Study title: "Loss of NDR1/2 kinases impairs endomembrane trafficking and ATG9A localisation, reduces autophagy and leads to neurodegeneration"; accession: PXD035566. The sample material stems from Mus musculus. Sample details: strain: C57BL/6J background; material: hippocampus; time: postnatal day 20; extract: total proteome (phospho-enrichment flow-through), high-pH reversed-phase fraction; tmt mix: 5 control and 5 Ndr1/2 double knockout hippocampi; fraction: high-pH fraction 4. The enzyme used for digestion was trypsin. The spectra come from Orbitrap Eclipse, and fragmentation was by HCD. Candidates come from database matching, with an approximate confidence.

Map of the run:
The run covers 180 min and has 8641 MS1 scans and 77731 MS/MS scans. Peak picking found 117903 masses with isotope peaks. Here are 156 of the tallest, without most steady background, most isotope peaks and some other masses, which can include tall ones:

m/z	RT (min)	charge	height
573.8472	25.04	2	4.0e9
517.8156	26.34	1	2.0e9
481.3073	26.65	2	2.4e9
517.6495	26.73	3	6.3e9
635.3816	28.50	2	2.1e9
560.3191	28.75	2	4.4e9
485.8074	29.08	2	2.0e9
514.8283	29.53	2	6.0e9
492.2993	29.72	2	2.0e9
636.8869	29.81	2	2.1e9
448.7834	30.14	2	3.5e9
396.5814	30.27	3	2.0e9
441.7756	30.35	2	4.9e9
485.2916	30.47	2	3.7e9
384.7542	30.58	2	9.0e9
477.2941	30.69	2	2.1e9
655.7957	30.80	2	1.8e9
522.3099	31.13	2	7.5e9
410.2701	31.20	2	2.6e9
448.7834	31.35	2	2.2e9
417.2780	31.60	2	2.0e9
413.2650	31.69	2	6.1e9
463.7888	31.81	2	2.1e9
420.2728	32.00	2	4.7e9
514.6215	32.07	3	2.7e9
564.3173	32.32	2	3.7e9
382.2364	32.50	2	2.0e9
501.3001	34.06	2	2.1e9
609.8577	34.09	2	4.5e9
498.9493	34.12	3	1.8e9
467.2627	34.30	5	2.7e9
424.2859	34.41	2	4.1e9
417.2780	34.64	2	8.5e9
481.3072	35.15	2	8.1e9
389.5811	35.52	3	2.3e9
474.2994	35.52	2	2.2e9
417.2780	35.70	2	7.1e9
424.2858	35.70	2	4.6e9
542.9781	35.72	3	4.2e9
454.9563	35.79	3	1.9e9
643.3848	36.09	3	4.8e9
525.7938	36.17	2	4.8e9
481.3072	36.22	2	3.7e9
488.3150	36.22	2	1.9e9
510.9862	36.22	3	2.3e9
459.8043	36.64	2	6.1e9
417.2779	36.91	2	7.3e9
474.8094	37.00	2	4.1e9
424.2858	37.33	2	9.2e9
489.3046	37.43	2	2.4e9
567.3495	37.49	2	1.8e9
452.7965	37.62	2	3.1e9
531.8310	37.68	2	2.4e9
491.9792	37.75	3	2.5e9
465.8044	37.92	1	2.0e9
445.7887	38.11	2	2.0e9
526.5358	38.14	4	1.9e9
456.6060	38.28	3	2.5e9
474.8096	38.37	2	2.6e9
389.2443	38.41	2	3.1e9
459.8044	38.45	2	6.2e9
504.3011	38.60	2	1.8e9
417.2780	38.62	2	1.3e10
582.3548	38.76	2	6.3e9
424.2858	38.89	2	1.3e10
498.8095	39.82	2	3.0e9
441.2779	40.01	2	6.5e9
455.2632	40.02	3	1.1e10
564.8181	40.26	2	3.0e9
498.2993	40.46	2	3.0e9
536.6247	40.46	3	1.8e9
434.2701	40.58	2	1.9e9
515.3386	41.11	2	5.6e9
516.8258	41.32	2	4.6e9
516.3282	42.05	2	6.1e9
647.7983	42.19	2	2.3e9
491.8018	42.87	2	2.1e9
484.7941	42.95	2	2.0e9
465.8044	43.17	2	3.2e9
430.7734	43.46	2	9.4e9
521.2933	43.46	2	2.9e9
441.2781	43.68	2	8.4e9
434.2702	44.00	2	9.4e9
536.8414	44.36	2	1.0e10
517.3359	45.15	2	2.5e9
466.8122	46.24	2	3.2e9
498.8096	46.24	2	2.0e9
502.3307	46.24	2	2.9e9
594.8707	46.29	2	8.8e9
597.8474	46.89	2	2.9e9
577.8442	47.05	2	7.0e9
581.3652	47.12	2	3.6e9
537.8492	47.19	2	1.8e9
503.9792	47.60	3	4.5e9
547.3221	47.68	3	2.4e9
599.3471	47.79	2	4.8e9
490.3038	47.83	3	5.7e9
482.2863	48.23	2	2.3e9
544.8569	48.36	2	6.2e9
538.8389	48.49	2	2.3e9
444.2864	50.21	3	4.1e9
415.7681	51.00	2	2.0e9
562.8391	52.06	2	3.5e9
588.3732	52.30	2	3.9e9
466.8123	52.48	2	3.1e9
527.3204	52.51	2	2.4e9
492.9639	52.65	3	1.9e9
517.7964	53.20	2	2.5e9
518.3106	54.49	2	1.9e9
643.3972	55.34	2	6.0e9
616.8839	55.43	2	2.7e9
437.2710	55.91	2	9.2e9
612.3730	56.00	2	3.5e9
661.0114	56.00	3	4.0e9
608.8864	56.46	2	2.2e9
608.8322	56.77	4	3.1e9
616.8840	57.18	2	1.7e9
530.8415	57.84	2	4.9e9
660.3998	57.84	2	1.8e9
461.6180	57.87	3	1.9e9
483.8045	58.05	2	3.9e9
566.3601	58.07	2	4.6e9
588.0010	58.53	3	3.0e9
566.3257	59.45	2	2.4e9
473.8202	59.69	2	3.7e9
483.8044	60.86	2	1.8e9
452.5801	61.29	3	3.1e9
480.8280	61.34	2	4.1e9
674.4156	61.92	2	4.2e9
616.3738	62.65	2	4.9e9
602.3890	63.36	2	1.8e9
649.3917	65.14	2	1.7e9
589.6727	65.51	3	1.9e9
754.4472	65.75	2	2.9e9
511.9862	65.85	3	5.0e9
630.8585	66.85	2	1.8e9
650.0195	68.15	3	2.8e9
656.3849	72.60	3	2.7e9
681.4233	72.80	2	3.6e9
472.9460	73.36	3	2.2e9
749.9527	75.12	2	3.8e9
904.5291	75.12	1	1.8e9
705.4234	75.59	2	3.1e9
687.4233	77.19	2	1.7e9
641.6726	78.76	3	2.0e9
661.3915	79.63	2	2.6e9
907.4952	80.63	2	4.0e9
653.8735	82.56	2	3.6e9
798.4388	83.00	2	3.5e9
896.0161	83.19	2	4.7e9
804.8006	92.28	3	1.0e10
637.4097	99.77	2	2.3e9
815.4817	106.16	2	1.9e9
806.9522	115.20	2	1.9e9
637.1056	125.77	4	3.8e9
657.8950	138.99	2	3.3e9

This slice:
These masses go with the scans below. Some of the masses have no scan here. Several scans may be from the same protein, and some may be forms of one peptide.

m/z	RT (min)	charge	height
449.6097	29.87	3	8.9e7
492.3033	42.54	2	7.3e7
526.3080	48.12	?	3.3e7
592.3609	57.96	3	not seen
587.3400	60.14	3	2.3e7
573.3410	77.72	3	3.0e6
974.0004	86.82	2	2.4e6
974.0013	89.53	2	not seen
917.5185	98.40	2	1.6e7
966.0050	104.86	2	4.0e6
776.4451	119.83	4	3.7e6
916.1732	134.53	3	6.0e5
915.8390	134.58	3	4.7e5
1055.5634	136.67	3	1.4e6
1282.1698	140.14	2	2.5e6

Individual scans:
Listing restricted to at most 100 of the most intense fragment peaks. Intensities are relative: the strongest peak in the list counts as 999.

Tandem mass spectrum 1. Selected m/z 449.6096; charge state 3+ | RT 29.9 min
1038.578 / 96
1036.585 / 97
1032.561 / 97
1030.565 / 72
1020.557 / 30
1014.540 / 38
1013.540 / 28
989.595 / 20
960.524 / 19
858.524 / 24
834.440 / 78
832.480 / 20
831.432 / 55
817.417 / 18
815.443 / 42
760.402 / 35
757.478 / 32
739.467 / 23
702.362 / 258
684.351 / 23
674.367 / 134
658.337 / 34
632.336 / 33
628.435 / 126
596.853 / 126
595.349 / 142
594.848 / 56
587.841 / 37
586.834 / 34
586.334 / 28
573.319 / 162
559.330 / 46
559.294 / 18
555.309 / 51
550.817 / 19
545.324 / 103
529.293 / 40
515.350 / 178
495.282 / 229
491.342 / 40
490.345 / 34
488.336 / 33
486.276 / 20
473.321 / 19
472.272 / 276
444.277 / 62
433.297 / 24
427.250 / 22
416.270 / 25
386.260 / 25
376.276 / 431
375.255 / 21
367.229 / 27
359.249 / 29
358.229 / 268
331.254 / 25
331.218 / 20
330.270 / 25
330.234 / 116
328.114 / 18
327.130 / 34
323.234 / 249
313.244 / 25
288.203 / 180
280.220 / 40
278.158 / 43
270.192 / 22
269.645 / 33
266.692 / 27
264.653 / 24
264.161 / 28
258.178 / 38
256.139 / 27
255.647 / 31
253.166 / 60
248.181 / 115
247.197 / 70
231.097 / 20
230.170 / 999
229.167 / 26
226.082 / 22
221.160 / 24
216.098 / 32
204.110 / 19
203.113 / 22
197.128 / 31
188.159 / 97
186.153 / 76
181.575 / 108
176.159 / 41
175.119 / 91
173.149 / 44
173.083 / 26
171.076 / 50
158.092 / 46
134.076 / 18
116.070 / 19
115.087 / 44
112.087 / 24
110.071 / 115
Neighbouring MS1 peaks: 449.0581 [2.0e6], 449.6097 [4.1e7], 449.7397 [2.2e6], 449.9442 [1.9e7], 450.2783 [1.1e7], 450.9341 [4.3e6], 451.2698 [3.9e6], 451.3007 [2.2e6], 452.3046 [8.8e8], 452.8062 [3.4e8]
Peak assignments: 230.170 tag ion, 376.276 y1, 472.272 b2, 358.229 b1, 702.362 b4, 323.234 y3++, 515.350 y2-NH3, 573.319 b3, 674.367 a4, 628.435 y3-NH3, 330.234 a1, 545.324 a3, 444.277 a2, 555.309 b3-H2O, 815.443 b5, 258.178 y2-NH3++, 757.478 y4-NH3, 359.249 y1-NH3, 266.692 y2++, 112.087 Imm-R-NH3, 858.524 y5-NH3, 684.351 b4-H2O, 486.276 b6++, 989.595 y6
Best hit: (tmt)-QNTELRK(tmt) (high, 99%)

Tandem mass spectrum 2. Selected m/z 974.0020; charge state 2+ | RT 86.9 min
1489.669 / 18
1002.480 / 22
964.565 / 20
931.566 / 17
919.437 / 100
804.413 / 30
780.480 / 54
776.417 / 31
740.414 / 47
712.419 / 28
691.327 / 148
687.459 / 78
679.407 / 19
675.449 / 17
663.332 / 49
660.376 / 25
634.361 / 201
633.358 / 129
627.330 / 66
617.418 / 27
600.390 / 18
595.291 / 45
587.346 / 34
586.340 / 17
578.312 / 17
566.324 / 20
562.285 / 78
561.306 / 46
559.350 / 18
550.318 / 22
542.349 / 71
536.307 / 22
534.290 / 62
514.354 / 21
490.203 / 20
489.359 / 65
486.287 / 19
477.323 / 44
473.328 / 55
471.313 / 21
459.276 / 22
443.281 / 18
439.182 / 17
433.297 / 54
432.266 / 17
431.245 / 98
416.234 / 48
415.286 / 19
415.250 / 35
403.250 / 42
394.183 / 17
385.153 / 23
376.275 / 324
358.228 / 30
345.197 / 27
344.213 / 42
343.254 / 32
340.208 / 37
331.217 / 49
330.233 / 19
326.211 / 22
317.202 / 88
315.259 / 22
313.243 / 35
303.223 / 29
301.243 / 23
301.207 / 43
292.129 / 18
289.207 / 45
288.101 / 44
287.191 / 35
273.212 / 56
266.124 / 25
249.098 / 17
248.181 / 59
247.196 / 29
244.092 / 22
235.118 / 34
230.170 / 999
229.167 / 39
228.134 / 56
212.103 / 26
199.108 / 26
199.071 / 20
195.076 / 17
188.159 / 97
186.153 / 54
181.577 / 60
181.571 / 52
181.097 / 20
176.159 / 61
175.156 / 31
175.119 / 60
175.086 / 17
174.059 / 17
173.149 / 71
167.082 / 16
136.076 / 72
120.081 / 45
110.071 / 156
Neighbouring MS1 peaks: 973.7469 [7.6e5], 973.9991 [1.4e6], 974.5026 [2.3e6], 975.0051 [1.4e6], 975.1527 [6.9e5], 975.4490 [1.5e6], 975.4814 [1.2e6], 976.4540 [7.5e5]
Peak assignments: 230.170 tag ion, 376.275 y1, 691.327 b4, 919.437 b6, 431.245 b2, 317.202 b1, 562.285 b3, 136.076 Imm-Y, 489.359 y2, 534.290 a3, 780.480 y4, 663.332 a4, 289.207 a1, 403.250 a2, 776.417 a5, 804.413 b5, 617.418 y3, 1002.480 b7-CH4SO, 964.565 y6-CH4SO, 600.390 y3-NH3
Best hit: (tmt)-SNMEIDM(ox)TYQLK(tmt) (high, 99%)

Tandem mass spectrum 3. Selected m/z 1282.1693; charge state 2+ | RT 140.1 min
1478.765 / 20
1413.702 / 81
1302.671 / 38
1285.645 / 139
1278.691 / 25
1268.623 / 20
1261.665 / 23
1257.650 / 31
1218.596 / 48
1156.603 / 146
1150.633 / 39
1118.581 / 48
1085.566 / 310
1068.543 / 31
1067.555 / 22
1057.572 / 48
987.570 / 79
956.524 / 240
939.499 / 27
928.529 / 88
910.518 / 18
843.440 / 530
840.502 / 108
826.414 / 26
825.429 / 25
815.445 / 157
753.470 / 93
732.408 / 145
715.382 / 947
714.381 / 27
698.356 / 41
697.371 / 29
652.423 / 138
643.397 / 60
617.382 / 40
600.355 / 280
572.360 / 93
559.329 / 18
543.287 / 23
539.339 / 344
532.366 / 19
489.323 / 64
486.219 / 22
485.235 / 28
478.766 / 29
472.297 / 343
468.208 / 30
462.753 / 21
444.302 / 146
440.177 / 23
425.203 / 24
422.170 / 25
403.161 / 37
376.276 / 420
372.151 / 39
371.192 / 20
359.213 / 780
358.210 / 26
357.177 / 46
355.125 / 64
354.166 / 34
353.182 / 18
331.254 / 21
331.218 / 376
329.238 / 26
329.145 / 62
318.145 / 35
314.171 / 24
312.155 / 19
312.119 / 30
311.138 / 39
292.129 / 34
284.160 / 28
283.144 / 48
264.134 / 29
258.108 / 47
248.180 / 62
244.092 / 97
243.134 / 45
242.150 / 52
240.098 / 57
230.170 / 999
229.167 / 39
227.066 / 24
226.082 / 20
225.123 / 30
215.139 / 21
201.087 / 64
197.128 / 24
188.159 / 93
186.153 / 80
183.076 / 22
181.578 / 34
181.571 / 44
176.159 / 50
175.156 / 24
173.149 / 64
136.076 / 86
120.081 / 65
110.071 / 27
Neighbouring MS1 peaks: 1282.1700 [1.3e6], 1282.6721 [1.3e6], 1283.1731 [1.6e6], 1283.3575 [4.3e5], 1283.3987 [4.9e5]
Peak assignments: 230.170 tag ion, 715.382 b4, 359.213 b1, 843.440 b5, 376.276 y1, 331.218 a1, 539.339 y2, 472.297 b2, 1085.566 b7, 600.355 b3, 956.524 b6, 815.445 a5, 444.302 a2, 1156.603 b8, 1285.645 b9, 652.423 y3, 840.502 y5, 244.092 int(QD), 572.360 a3, 753.470 y4, 928.529 a6, 136.076 Imm-Y, 1413.702 b10, 987.570 y6, 120.081 Imm-F, 201.087 int(EA), 329.145 int(AEQ), 240.098 int(EQ-H2O), 242.150 int(LQ), 283.144 int(YF-CO), 1057.572 a7, 258.108 int(EQ), 357.177 int(LQD), 243.134 int(LE), 698.356 b4-NH3, 311.138 int(YF), 372.151 int(QDQ), 1150.633 y7, 292.129 int(QY), 1068.543 b7-NH3, 1257.650 a9, 225.123 int(LE-H2O), 697.371 b4-H2O, 264.134 int(QY-CO), 485.235 int(LQDQ), 939.499 b6-NH3, 826.414 b5-NH3, 825.429 b5-H2O, 1278.691 y8, 197.128 int(TL-H2O), 314.171 int(LEA), 1261.665 y8-NH3, 1067.555 b7-H2O, 486.219 int(DQLE), 183.076 int(EA-H2O), 215.139 int(TL), 1268.623 b9-NH3, 1478.765 y10, 371.192 int(QLE), 353.182 int(QLE-H2O)
Best hit: (tmt)-ELQDQLEAEQYFSTLYK(tmt) (high, 99%)

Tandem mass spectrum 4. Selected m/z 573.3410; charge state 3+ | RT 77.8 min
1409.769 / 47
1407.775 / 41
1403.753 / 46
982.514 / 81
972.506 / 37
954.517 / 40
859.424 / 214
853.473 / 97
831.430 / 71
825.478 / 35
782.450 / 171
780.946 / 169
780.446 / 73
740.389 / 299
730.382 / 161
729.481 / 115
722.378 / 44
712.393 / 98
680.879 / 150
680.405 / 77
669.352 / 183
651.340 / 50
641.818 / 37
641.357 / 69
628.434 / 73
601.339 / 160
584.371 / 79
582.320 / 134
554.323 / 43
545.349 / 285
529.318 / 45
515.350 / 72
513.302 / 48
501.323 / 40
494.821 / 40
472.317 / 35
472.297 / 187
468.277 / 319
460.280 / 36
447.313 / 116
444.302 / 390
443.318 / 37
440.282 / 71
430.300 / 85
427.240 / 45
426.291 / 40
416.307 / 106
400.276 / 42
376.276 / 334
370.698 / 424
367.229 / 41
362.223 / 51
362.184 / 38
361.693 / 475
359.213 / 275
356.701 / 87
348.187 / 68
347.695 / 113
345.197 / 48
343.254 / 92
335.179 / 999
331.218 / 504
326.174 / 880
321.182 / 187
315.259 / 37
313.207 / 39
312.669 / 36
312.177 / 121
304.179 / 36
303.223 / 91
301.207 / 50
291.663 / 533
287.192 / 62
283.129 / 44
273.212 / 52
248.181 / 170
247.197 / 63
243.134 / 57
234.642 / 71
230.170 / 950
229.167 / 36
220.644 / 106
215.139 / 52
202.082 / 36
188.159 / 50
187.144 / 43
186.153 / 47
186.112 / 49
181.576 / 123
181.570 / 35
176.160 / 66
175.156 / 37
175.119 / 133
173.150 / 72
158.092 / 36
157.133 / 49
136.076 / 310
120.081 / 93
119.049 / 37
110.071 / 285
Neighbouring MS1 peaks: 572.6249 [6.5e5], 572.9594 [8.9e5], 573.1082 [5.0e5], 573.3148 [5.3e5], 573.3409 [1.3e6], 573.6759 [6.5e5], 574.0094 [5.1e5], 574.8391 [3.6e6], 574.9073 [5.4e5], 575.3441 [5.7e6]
Peak assignments: 230.170 tag ion, 331.218 a1, 444.302 a2, 376.276 y1, 359.213 b1, 859.424 b5, 472.297 b2, 730.382 b4, 601.339 b3, 729.481 y4-NH3, 430.300 y5++, 680.405 y9++, 628.434 y3-NH3, 515.350 y2-NH3, 831.430 a5, 494.821 y6++, 972.506 b6
Best hit: (tmt)-ELEEEITLRK(tmt) (high, 99%)

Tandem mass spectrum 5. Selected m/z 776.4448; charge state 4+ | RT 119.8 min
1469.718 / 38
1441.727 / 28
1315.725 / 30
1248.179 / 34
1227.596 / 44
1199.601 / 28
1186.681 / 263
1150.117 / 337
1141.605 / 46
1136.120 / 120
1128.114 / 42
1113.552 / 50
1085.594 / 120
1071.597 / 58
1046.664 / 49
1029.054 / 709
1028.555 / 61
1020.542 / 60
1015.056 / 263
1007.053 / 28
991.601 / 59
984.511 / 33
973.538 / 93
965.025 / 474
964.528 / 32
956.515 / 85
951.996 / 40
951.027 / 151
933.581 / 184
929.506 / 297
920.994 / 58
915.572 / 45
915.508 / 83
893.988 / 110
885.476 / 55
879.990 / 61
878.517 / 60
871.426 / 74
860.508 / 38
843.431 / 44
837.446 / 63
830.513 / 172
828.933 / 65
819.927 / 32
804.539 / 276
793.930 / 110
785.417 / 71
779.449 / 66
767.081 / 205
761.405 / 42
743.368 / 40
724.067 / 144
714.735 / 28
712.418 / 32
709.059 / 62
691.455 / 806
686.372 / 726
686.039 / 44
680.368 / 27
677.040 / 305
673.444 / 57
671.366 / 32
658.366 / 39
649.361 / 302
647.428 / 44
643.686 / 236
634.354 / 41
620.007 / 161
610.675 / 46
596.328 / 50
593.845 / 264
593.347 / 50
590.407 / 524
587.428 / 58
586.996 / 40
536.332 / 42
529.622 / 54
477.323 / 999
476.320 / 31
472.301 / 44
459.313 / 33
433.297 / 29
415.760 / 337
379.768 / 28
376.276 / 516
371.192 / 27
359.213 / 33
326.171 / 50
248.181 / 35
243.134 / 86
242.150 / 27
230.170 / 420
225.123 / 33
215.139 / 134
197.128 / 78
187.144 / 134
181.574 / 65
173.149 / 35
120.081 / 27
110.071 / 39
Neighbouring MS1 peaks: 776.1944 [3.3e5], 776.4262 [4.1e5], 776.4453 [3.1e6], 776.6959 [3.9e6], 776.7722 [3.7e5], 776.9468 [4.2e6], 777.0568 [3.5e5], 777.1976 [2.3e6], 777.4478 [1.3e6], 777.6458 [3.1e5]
Peak assignments: 477.323 y2, 691.455 y4, 686.372 b14+++, 1029.054 b14++, 590.407 y3, 376.276 y1, 965.025 b13++, 230.170 tag ion, 415.760 b3++, 1150.117 b16++, 649.361 b7-H2O++, 929.506 b12++, 804.539 y5, 593.845 b6++, 1186.681 b6, 643.686 b13+++, 767.081 b16+++, 933.581 y6, 830.513 b3, 620.007 b12+++, 724.067 b15+++, 215.139 int(IT), 187.144 int(IT-CO), 1085.594 b15++, 793.930 b9++, 893.988 b11++, 243.134 int(LE), 956.515 b13-NH3++, 197.128 int(IT-H2O), 785.417 b9-NH3++, 828.933 b10-NH3++, 837.446 b10++, 1020.542 b14-NH3++, 920.994 b12-NH3++, 587.428 b1, 673.444 y4-H2O, 885.476 b11-NH3++, 529.622 b9+++, 596.328 b11+++, 1046.664 y7, 1141.605 b16-NH3++, 915.572 y6-H2O, 472.301 b4++, 536.332 b5++, 658.366 b7++, 1248.179 b18-H2O++, 225.123 int(LE-H2O), 459.313 y2-H2O, 1315.725 b7, 371.192 int(QLE), 242.150 int(LQ)
Best hit: (tmt)-K(tmt)QDLQDERDSLAAQLEITLTK(tmt) (high, 99%)

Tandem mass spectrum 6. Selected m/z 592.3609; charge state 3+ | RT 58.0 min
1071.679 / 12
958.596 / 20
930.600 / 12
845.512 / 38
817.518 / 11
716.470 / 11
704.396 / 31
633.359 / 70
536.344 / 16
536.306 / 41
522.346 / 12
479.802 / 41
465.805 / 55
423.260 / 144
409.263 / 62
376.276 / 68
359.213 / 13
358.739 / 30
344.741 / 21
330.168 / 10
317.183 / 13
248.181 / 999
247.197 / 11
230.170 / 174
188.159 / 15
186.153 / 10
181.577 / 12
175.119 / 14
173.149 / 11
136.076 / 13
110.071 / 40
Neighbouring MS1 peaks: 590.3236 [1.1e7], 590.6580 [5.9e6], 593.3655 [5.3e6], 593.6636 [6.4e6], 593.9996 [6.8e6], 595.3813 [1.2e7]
Peak assignments: 230.170 tag ion, 423.260 b3++, 633.359 y3, 376.276 y1, 479.802 b4++, 536.306 y2, 845.512 b3, 704.396 y4, 358.739 b2++, 958.596 b4, 536.344 b5++, 317.183 y3++, 930.600 a4, 1071.679 b5, 817.518 a3, 716.470 b2
Best hit: (tmt)-K(tmt)EEIIAPC(cam)K(tmt) (high, 99%)

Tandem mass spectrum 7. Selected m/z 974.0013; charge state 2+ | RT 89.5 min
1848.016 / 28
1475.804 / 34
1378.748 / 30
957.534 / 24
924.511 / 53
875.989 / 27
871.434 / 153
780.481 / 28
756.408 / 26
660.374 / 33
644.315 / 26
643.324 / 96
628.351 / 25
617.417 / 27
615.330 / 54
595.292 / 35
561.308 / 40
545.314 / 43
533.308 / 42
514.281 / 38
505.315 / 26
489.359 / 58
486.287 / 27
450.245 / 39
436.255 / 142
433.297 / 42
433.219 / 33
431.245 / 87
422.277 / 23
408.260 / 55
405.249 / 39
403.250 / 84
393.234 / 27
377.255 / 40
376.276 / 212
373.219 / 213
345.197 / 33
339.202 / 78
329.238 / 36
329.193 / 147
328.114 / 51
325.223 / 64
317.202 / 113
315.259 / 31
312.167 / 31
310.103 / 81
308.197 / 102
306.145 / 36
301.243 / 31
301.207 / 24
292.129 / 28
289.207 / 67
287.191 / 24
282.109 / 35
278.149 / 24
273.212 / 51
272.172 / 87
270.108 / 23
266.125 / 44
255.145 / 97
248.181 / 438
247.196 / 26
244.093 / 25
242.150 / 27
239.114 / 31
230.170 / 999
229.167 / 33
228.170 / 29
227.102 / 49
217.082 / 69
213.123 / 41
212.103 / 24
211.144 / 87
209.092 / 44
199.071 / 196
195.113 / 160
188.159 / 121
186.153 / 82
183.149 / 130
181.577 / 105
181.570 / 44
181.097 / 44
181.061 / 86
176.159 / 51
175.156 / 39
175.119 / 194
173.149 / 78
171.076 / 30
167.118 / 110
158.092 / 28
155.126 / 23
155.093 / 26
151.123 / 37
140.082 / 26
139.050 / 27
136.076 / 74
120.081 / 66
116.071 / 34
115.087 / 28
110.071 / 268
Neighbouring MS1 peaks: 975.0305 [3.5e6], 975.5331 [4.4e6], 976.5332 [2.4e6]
Same precursor as scan 2, but 3 min later. The peaks in common include that scan's b1, b2, y1, y2, y3 and y4.
Peak assignments: 230.170 tag ion, 376.276 y1, 317.202 b1, 431.245 b2, 403.250 a2, 136.076 Imm-Y, 289.207 a1, 489.359 y2, 780.481 y4, 617.417 y3
Best hit: (tmt)-SNMEIDM(ox)TYQLK(tmt) (low, 55%) or (tmt)-SNM(ox)EIDMTYQLK(tmt) (very low, 35%)
Localization is not certain.

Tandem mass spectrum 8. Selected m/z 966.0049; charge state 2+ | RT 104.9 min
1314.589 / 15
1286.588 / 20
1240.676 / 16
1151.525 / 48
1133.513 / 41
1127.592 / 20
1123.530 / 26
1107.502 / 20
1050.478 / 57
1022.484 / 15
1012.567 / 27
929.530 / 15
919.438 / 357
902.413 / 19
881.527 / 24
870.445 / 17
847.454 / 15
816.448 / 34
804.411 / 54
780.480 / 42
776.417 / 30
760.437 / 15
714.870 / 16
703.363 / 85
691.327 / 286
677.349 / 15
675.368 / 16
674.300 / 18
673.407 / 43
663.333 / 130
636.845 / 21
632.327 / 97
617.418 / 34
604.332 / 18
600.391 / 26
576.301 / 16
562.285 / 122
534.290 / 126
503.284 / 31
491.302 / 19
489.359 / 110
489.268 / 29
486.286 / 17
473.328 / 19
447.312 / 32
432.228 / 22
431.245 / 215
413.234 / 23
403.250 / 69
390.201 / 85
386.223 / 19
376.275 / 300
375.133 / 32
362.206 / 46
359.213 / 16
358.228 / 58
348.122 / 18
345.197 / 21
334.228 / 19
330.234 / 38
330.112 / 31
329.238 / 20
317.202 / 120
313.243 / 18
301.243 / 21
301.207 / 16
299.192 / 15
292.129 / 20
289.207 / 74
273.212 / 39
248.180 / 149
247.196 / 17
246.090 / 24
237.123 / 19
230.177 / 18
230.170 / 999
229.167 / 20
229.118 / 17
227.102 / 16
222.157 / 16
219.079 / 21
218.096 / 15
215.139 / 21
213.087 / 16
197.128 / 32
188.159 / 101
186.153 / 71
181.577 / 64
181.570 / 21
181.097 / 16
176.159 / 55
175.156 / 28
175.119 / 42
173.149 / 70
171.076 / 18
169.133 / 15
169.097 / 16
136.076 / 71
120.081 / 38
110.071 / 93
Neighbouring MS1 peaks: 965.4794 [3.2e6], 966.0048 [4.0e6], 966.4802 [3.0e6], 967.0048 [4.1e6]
Relative to scan 2, this peptide measures about 15.99 Da lighter. Recurring here: scan 2's b3, b4, b5, b6, y1, y2, y3 and y4.
Peak assignments: 230.170 tag ion, 919.438 b6, 376.275 y1, 691.327 b4, 431.245 b2, 663.333 a4, 534.290 a3, 562.285 b3, 317.202 b1, 489.359 y2, 289.207 a1, 136.076 Imm-Y, 403.250 a2, 1050.478 b7, 804.411 b5, 1151.525 b8, 780.480 y4, 1133.513 b8-H2O, 617.418 y3, 375.133 int(NME), 330.112 int(DMT-H2O), 776.417 a5, 1012.567 y6, 1123.530 a8, 600.391 y3-NH3, 881.527 y5, 246.090 int(NM), 413.234 b2-H2O, 1127.592 y7, 292.129 int(YQ), 1286.588 a9, 902.413 b6-NH3, 674.300 b4-NH3, 348.122 int(DMT), 229.118 int(ID), 1240.676 y8, 1314.589 b9, 218.096 int(NM-CO), 1022.484 a7
Best hit: (tmt)-SNMEIDMTYQLK(tmt) (high, 99%)

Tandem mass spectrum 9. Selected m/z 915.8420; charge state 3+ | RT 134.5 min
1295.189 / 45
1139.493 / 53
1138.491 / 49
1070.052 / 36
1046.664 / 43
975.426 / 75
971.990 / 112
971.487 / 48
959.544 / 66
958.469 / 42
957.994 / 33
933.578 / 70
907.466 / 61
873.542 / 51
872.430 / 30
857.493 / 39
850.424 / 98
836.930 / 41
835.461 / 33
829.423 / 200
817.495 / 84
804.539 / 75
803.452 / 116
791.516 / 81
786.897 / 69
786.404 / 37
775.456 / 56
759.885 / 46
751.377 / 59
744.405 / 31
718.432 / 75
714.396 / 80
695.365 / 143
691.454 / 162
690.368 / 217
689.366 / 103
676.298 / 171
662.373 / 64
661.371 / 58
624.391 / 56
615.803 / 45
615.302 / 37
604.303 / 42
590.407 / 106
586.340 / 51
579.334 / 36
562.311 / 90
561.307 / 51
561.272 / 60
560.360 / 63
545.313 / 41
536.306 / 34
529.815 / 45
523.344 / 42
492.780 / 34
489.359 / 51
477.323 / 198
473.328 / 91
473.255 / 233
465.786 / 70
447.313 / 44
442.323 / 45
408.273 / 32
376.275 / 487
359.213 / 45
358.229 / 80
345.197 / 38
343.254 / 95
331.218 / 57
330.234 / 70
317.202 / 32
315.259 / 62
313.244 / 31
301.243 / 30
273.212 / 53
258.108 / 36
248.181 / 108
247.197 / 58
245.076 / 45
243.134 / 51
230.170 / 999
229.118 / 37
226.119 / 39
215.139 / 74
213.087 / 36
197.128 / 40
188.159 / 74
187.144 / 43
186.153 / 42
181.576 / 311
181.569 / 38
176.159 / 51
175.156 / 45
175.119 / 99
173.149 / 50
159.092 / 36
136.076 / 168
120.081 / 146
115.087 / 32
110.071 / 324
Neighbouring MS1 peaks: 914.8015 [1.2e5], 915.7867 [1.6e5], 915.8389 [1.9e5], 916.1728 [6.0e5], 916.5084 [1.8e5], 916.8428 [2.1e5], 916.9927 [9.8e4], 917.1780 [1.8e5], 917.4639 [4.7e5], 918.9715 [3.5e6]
Relative to scan 5, this peptide measures about 357.25 Da lighter. The peaks in common include scan 5's y1, y2, y3, y4, y5, y6 and y7. Moved by the same mass, divided by the ion's charge: scan 5's b3 to 473.255 (b2 here), b6 to 829.423 (b5 here), b7 to 958.469 (b6 here), b9++ to 615.302 (b8++ here), b14++ to 850.424 (b13++ here).
Peak assignments: 230.170 tag ion, 376.275 y1, 473.255 b2, 829.423 b5, 477.323 y2, 691.454 y4, 590.407 y3, 850.424 b13++, 358.229 b1, 714.396 b4, 804.539 y5, 933.578 y6, 330.234 a1, 586.340 b3, 971.487 b15++, 615.803 b8++ 13C, 1046.664 y7, 958.469 b6, 615.302 b8++
Best hit: (tmt)-QDLQDERDSLAAQLEITLTK(tmt) (high, 99%)

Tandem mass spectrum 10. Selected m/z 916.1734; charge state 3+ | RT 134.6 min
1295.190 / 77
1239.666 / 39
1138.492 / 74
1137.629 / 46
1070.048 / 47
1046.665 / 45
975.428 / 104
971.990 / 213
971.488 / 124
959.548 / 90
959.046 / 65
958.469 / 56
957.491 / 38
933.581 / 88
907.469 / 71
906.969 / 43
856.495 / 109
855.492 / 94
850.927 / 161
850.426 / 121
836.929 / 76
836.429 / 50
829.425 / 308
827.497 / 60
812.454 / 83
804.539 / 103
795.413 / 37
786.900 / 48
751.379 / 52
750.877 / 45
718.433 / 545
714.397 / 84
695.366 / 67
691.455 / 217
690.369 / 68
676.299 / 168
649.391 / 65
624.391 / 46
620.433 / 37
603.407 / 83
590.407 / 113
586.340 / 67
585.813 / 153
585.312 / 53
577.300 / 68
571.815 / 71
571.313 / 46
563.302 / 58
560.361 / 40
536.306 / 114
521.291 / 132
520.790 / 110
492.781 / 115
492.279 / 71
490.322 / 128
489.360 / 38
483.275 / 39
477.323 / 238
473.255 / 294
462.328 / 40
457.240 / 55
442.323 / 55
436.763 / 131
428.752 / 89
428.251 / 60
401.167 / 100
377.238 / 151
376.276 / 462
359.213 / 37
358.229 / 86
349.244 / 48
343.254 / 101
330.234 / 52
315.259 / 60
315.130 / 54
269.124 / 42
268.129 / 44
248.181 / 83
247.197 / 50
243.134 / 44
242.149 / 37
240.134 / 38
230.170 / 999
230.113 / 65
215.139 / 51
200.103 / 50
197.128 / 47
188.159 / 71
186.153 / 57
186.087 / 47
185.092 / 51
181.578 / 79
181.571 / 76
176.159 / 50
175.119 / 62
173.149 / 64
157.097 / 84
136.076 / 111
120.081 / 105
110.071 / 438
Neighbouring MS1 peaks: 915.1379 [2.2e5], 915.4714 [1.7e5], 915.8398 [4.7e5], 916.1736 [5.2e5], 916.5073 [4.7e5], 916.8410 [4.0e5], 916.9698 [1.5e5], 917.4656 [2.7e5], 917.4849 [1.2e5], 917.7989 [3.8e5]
Peak assignments: 230.170 tag ion, 376.276 y1, 829.425 b5, 473.255 b2, 477.323 y2, 691.455 y4, 971.990 b15++ 13C, 850.927 b13++ 13C, 971.488 b15++, 850.426 b13++, 590.407 y3, 804.539 y5, 959.548 y15++ 13C, 933.581 y6, 358.229 b1, 714.397 b4, 907.469 b14++ 13C, 586.340 b3, 959.046 y15++, 958.469 b6, 330.234 a1, 751.379 b11++ 13C, 1070.048 b17-NH3++, 750.877 b11++, 1046.665 y7, 906.969 b14++
Best hit: (tmt)-QDLQDERDSLAAQLEITLTK(tmt) isolated at M+1 (high, 99%)

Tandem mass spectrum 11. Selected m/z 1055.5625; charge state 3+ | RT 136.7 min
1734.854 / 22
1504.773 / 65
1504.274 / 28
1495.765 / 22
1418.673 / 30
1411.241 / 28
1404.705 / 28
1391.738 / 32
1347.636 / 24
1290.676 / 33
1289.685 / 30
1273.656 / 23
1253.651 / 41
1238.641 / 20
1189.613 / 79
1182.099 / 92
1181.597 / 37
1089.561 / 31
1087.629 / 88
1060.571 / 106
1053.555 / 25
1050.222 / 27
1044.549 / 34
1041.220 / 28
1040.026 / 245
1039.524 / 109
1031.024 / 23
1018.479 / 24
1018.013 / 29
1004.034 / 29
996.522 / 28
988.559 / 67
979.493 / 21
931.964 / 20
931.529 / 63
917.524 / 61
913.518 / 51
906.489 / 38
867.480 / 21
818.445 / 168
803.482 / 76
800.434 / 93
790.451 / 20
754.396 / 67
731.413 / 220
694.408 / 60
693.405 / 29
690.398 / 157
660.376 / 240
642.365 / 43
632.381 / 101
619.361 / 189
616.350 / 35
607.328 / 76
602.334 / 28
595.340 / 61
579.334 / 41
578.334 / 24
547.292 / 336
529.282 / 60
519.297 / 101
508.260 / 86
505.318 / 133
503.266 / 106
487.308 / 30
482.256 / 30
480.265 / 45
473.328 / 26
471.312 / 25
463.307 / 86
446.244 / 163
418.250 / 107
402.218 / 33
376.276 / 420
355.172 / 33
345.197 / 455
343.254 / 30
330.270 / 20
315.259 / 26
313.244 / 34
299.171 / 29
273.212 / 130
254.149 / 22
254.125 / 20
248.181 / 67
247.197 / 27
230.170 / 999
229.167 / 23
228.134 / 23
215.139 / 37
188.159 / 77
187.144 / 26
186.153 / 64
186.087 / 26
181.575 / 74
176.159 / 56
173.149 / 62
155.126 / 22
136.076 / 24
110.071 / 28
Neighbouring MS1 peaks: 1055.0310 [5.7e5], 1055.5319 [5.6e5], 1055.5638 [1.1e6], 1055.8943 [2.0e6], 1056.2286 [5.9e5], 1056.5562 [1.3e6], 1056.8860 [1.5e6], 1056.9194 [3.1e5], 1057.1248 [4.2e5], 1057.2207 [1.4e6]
Peak assignments: 230.170 tag ion, 345.197 b1, 376.276 y1, 547.292 b3, 1040.026 b17++ 13C, 660.376 b4, 731.413 b5, 619.361 y3, 818.445 b6, 446.244 b2, 690.398 y4, 505.318 y2, 1039.524 b17++, 418.250 a2, 1060.571 b8, 632.381 a4, 519.297 a3, 800.434 b6-H2O, 1182.099 b20++ 13C, 1087.629 y8, 1189.613 b9, 803.482 y5, 988.559 y7, 931.529 b7, 917.524 y6, 529.282 b3-H2O, 913.518 b7-H2O, 642.365 b4-H2O, 1181.597 b20++, 215.139 int(TI), 1044.549 y17-NH3++, 487.308 y2-H2O, 1289.685 y10, 299.171 int(ANL), 1404.705 b11, 602.334 y3-NH3, 187.144 int(TI-CO), 186.087 int(AN), 228.134 int(NL), 1273.656 b22++, 790.451 a6
Best hit: (tmt)-DTTIASLEETNRTLTSDVANLANEK(tmt) (high, 99%)
Looks chimeric with: (tmt)-DYVFIEFC(cam)VEDSK(tmt)/2 at m/z 1055.03, with 463.307 y2, 508.260 b2, 578.334 y3, 607.328 b3, 754.396 b4, 867.480 b5, 996.522 b6

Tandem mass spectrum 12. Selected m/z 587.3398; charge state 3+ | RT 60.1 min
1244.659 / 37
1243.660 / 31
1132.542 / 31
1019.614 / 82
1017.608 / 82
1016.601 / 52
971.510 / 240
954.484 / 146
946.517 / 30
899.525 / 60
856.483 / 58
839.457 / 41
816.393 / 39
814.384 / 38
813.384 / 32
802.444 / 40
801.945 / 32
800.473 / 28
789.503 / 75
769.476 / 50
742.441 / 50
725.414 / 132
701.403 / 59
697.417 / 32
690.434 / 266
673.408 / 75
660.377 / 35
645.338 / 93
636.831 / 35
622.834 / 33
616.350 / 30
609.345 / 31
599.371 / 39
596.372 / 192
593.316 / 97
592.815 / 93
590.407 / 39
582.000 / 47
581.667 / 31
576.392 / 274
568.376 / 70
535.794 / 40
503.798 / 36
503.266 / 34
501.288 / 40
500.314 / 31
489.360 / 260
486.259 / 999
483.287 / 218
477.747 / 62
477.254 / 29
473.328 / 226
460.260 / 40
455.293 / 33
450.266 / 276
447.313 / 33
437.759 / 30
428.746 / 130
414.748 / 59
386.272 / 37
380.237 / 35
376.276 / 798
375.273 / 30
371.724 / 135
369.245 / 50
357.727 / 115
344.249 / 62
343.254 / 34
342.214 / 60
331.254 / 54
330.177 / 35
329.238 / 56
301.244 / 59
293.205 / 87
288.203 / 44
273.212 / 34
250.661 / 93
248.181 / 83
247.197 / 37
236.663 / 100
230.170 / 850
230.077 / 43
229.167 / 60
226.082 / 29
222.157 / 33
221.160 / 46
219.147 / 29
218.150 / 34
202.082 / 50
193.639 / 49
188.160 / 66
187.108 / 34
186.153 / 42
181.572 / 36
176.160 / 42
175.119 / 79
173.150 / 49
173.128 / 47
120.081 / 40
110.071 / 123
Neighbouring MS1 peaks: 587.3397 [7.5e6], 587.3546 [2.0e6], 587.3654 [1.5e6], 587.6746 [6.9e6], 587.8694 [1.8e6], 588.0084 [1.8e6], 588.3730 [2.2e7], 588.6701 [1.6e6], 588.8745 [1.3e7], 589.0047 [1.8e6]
Peak assignments: 486.259 b6++, 230.170 tag ion, 376.276 y1, 576.392 y3, 690.434 y4, 489.360 y2, 971.510 b6, 483.287 b2-NH3, 596.372 b3-NH3, 954.484 b6-NH3, 371.724 b4++, 725.414 b4-NH3, 428.746 b5++, 593.316 b8++ 13C, 250.661 b2++, 592.815 b8++, 789.503 y5, 673.408 y4-NH3, 477.747 b6-NH3++, 856.483 b5, 202.082 int(NS), 742.441 b4, 193.639 b1++, 582.000 precursor-NH3+++ 13C, 230.077 int(ND), 839.457 b5-NH3, 535.794 b7++, 386.272 b1, 500.314 b2, 581.667 precursor-NH3+++, 477.254 b6-H2O++
Best hit: (tmt)-RNLENDVNSLK(tmt) (high, 99%)

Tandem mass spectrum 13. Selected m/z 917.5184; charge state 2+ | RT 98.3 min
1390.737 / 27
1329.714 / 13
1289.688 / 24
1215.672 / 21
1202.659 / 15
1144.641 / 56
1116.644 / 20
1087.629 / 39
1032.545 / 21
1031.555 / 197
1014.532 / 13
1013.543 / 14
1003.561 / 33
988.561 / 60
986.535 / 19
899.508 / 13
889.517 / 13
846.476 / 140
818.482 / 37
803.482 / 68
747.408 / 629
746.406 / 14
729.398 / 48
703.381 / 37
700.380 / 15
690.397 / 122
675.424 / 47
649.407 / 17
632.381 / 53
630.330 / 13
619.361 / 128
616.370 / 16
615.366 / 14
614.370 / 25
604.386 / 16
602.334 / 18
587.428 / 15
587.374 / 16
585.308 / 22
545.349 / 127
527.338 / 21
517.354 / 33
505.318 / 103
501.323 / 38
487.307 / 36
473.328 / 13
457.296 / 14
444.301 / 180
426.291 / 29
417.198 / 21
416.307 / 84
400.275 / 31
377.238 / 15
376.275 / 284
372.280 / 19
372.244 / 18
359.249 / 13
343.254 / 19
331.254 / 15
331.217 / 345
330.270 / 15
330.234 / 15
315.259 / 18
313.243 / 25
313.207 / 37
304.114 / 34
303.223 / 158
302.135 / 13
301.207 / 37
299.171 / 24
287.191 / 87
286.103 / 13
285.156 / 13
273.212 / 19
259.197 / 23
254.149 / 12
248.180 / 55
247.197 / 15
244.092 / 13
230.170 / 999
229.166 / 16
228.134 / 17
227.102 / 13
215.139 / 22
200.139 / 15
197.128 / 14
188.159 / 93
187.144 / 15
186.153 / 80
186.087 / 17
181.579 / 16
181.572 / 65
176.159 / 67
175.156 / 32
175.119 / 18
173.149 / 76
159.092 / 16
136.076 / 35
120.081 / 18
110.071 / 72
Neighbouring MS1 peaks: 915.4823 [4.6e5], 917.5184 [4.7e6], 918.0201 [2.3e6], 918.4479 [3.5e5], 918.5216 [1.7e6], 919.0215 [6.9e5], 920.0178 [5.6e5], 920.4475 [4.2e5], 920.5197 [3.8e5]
Compared with scan 11, the neutral mass is about 1330.64 Da lighter. Recurring here: that scan's y1, y2, y3, y4, y5, y7, y8 and y10.
Peak assignments: 230.170 tag ion, 747.408 b5, 331.217 b1, 376.275 y1, 1031.555 b8, 444.301 b2, 303.223 a1, 846.476 b6, 619.361 y3, 545.349 b3, 690.397 y4, 505.318 y2, 416.307 a2, 803.482 y5, 988.561 y7, 1144.641 b9, 632.381 b4, 729.398 b5-H2O, 1087.629 y8, 818.482 a6, 487.307 y2-H2O, 304.114 int(TSD), 1003.561 a8, 517.354 a3, 426.291 b2-H2O, 1390.737 y11, 614.370 b4-H2O, 299.171 int(ANL), 1289.688 y10, 215.139 int(LT), 1215.672 b10, 417.198 int(LTSD), 527.338 b3-H2O, 1116.644 a9, 602.334 y3-NH3, 228.134 int(NL), 186.087 int(AN), 604.386 a4, 1202.659 y9, 200.139 int(NL-CO), 187.144 int(LT-CO), 197.128 int(LT-H2O), 1013.543 b8-H2O, 359.249 y1-NH3, 1329.714 b11, 286.103 int(TSD-H2O), 1014.532 b8-NH3, 899.508 b7-H2O, 244.092 int(NE), 302.135 int(SDV), 285.156 int(VAN)
Best hit: (tmt)-TLTSDVANLANEK(tmt) (high, 99%)

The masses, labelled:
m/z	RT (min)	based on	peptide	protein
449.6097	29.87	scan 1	(tmt)-QNTELRK(tmt)	Rock2
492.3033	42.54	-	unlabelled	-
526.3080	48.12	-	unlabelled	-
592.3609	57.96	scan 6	(tmt)-K(tmt)EEIIAPC(cam)K(tmt)	Rock2
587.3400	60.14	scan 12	(tmt)-RNLENDVNSLK(tmt)	Rock2
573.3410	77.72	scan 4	(tmt)-ELEEEITLRK(tmt)	Rock2
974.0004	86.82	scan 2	(tmt)-SNMEIDM(ox)TYQLK(tmt)	Rock2
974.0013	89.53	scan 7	(tmt)-SNMEIDM(ox)TYQLK(tmt) (site uncertain)	Rock2
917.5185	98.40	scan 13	(tmt)-TLTSDVANLANEK(tmt)	Rock2
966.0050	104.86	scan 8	(tmt)-SNMEIDMTYQLK(tmt)	Rock2
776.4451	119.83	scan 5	(tmt)-K(tmt)QDLQDERDSLAAQLEITLTK(tmt)	Rock2
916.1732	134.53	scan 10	(tmt)-QDLQDERDSLAAQLEITLTK(tmt) isolated at M+1	Rock2
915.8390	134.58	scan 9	(tmt)-QDLQDERDSLAAQLEITLTK(tmt)	Rock2
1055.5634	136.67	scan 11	(tmt)-DTTIASLEETNRTLTSDVANLANEK(tmt)	Rock2
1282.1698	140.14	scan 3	(tmt)-ELQDQLEAEQYFSTLYK(tmt)	Rock2 (or a close relative)

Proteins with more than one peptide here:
- Scans 1, 2, 3, 4, 5, 6, 7, 8, 9, 10, 11, 12 and 13: 10 peptides of Rho-associated protein kinase 2 (Rock2, P70336). These scans cover residues 483-492, 527-537, 684-695, 844-850, 861-877, 901-921, 965-989 and 1308-1316 of its 1388 residues. 1 of the peptides could also come from a close relative.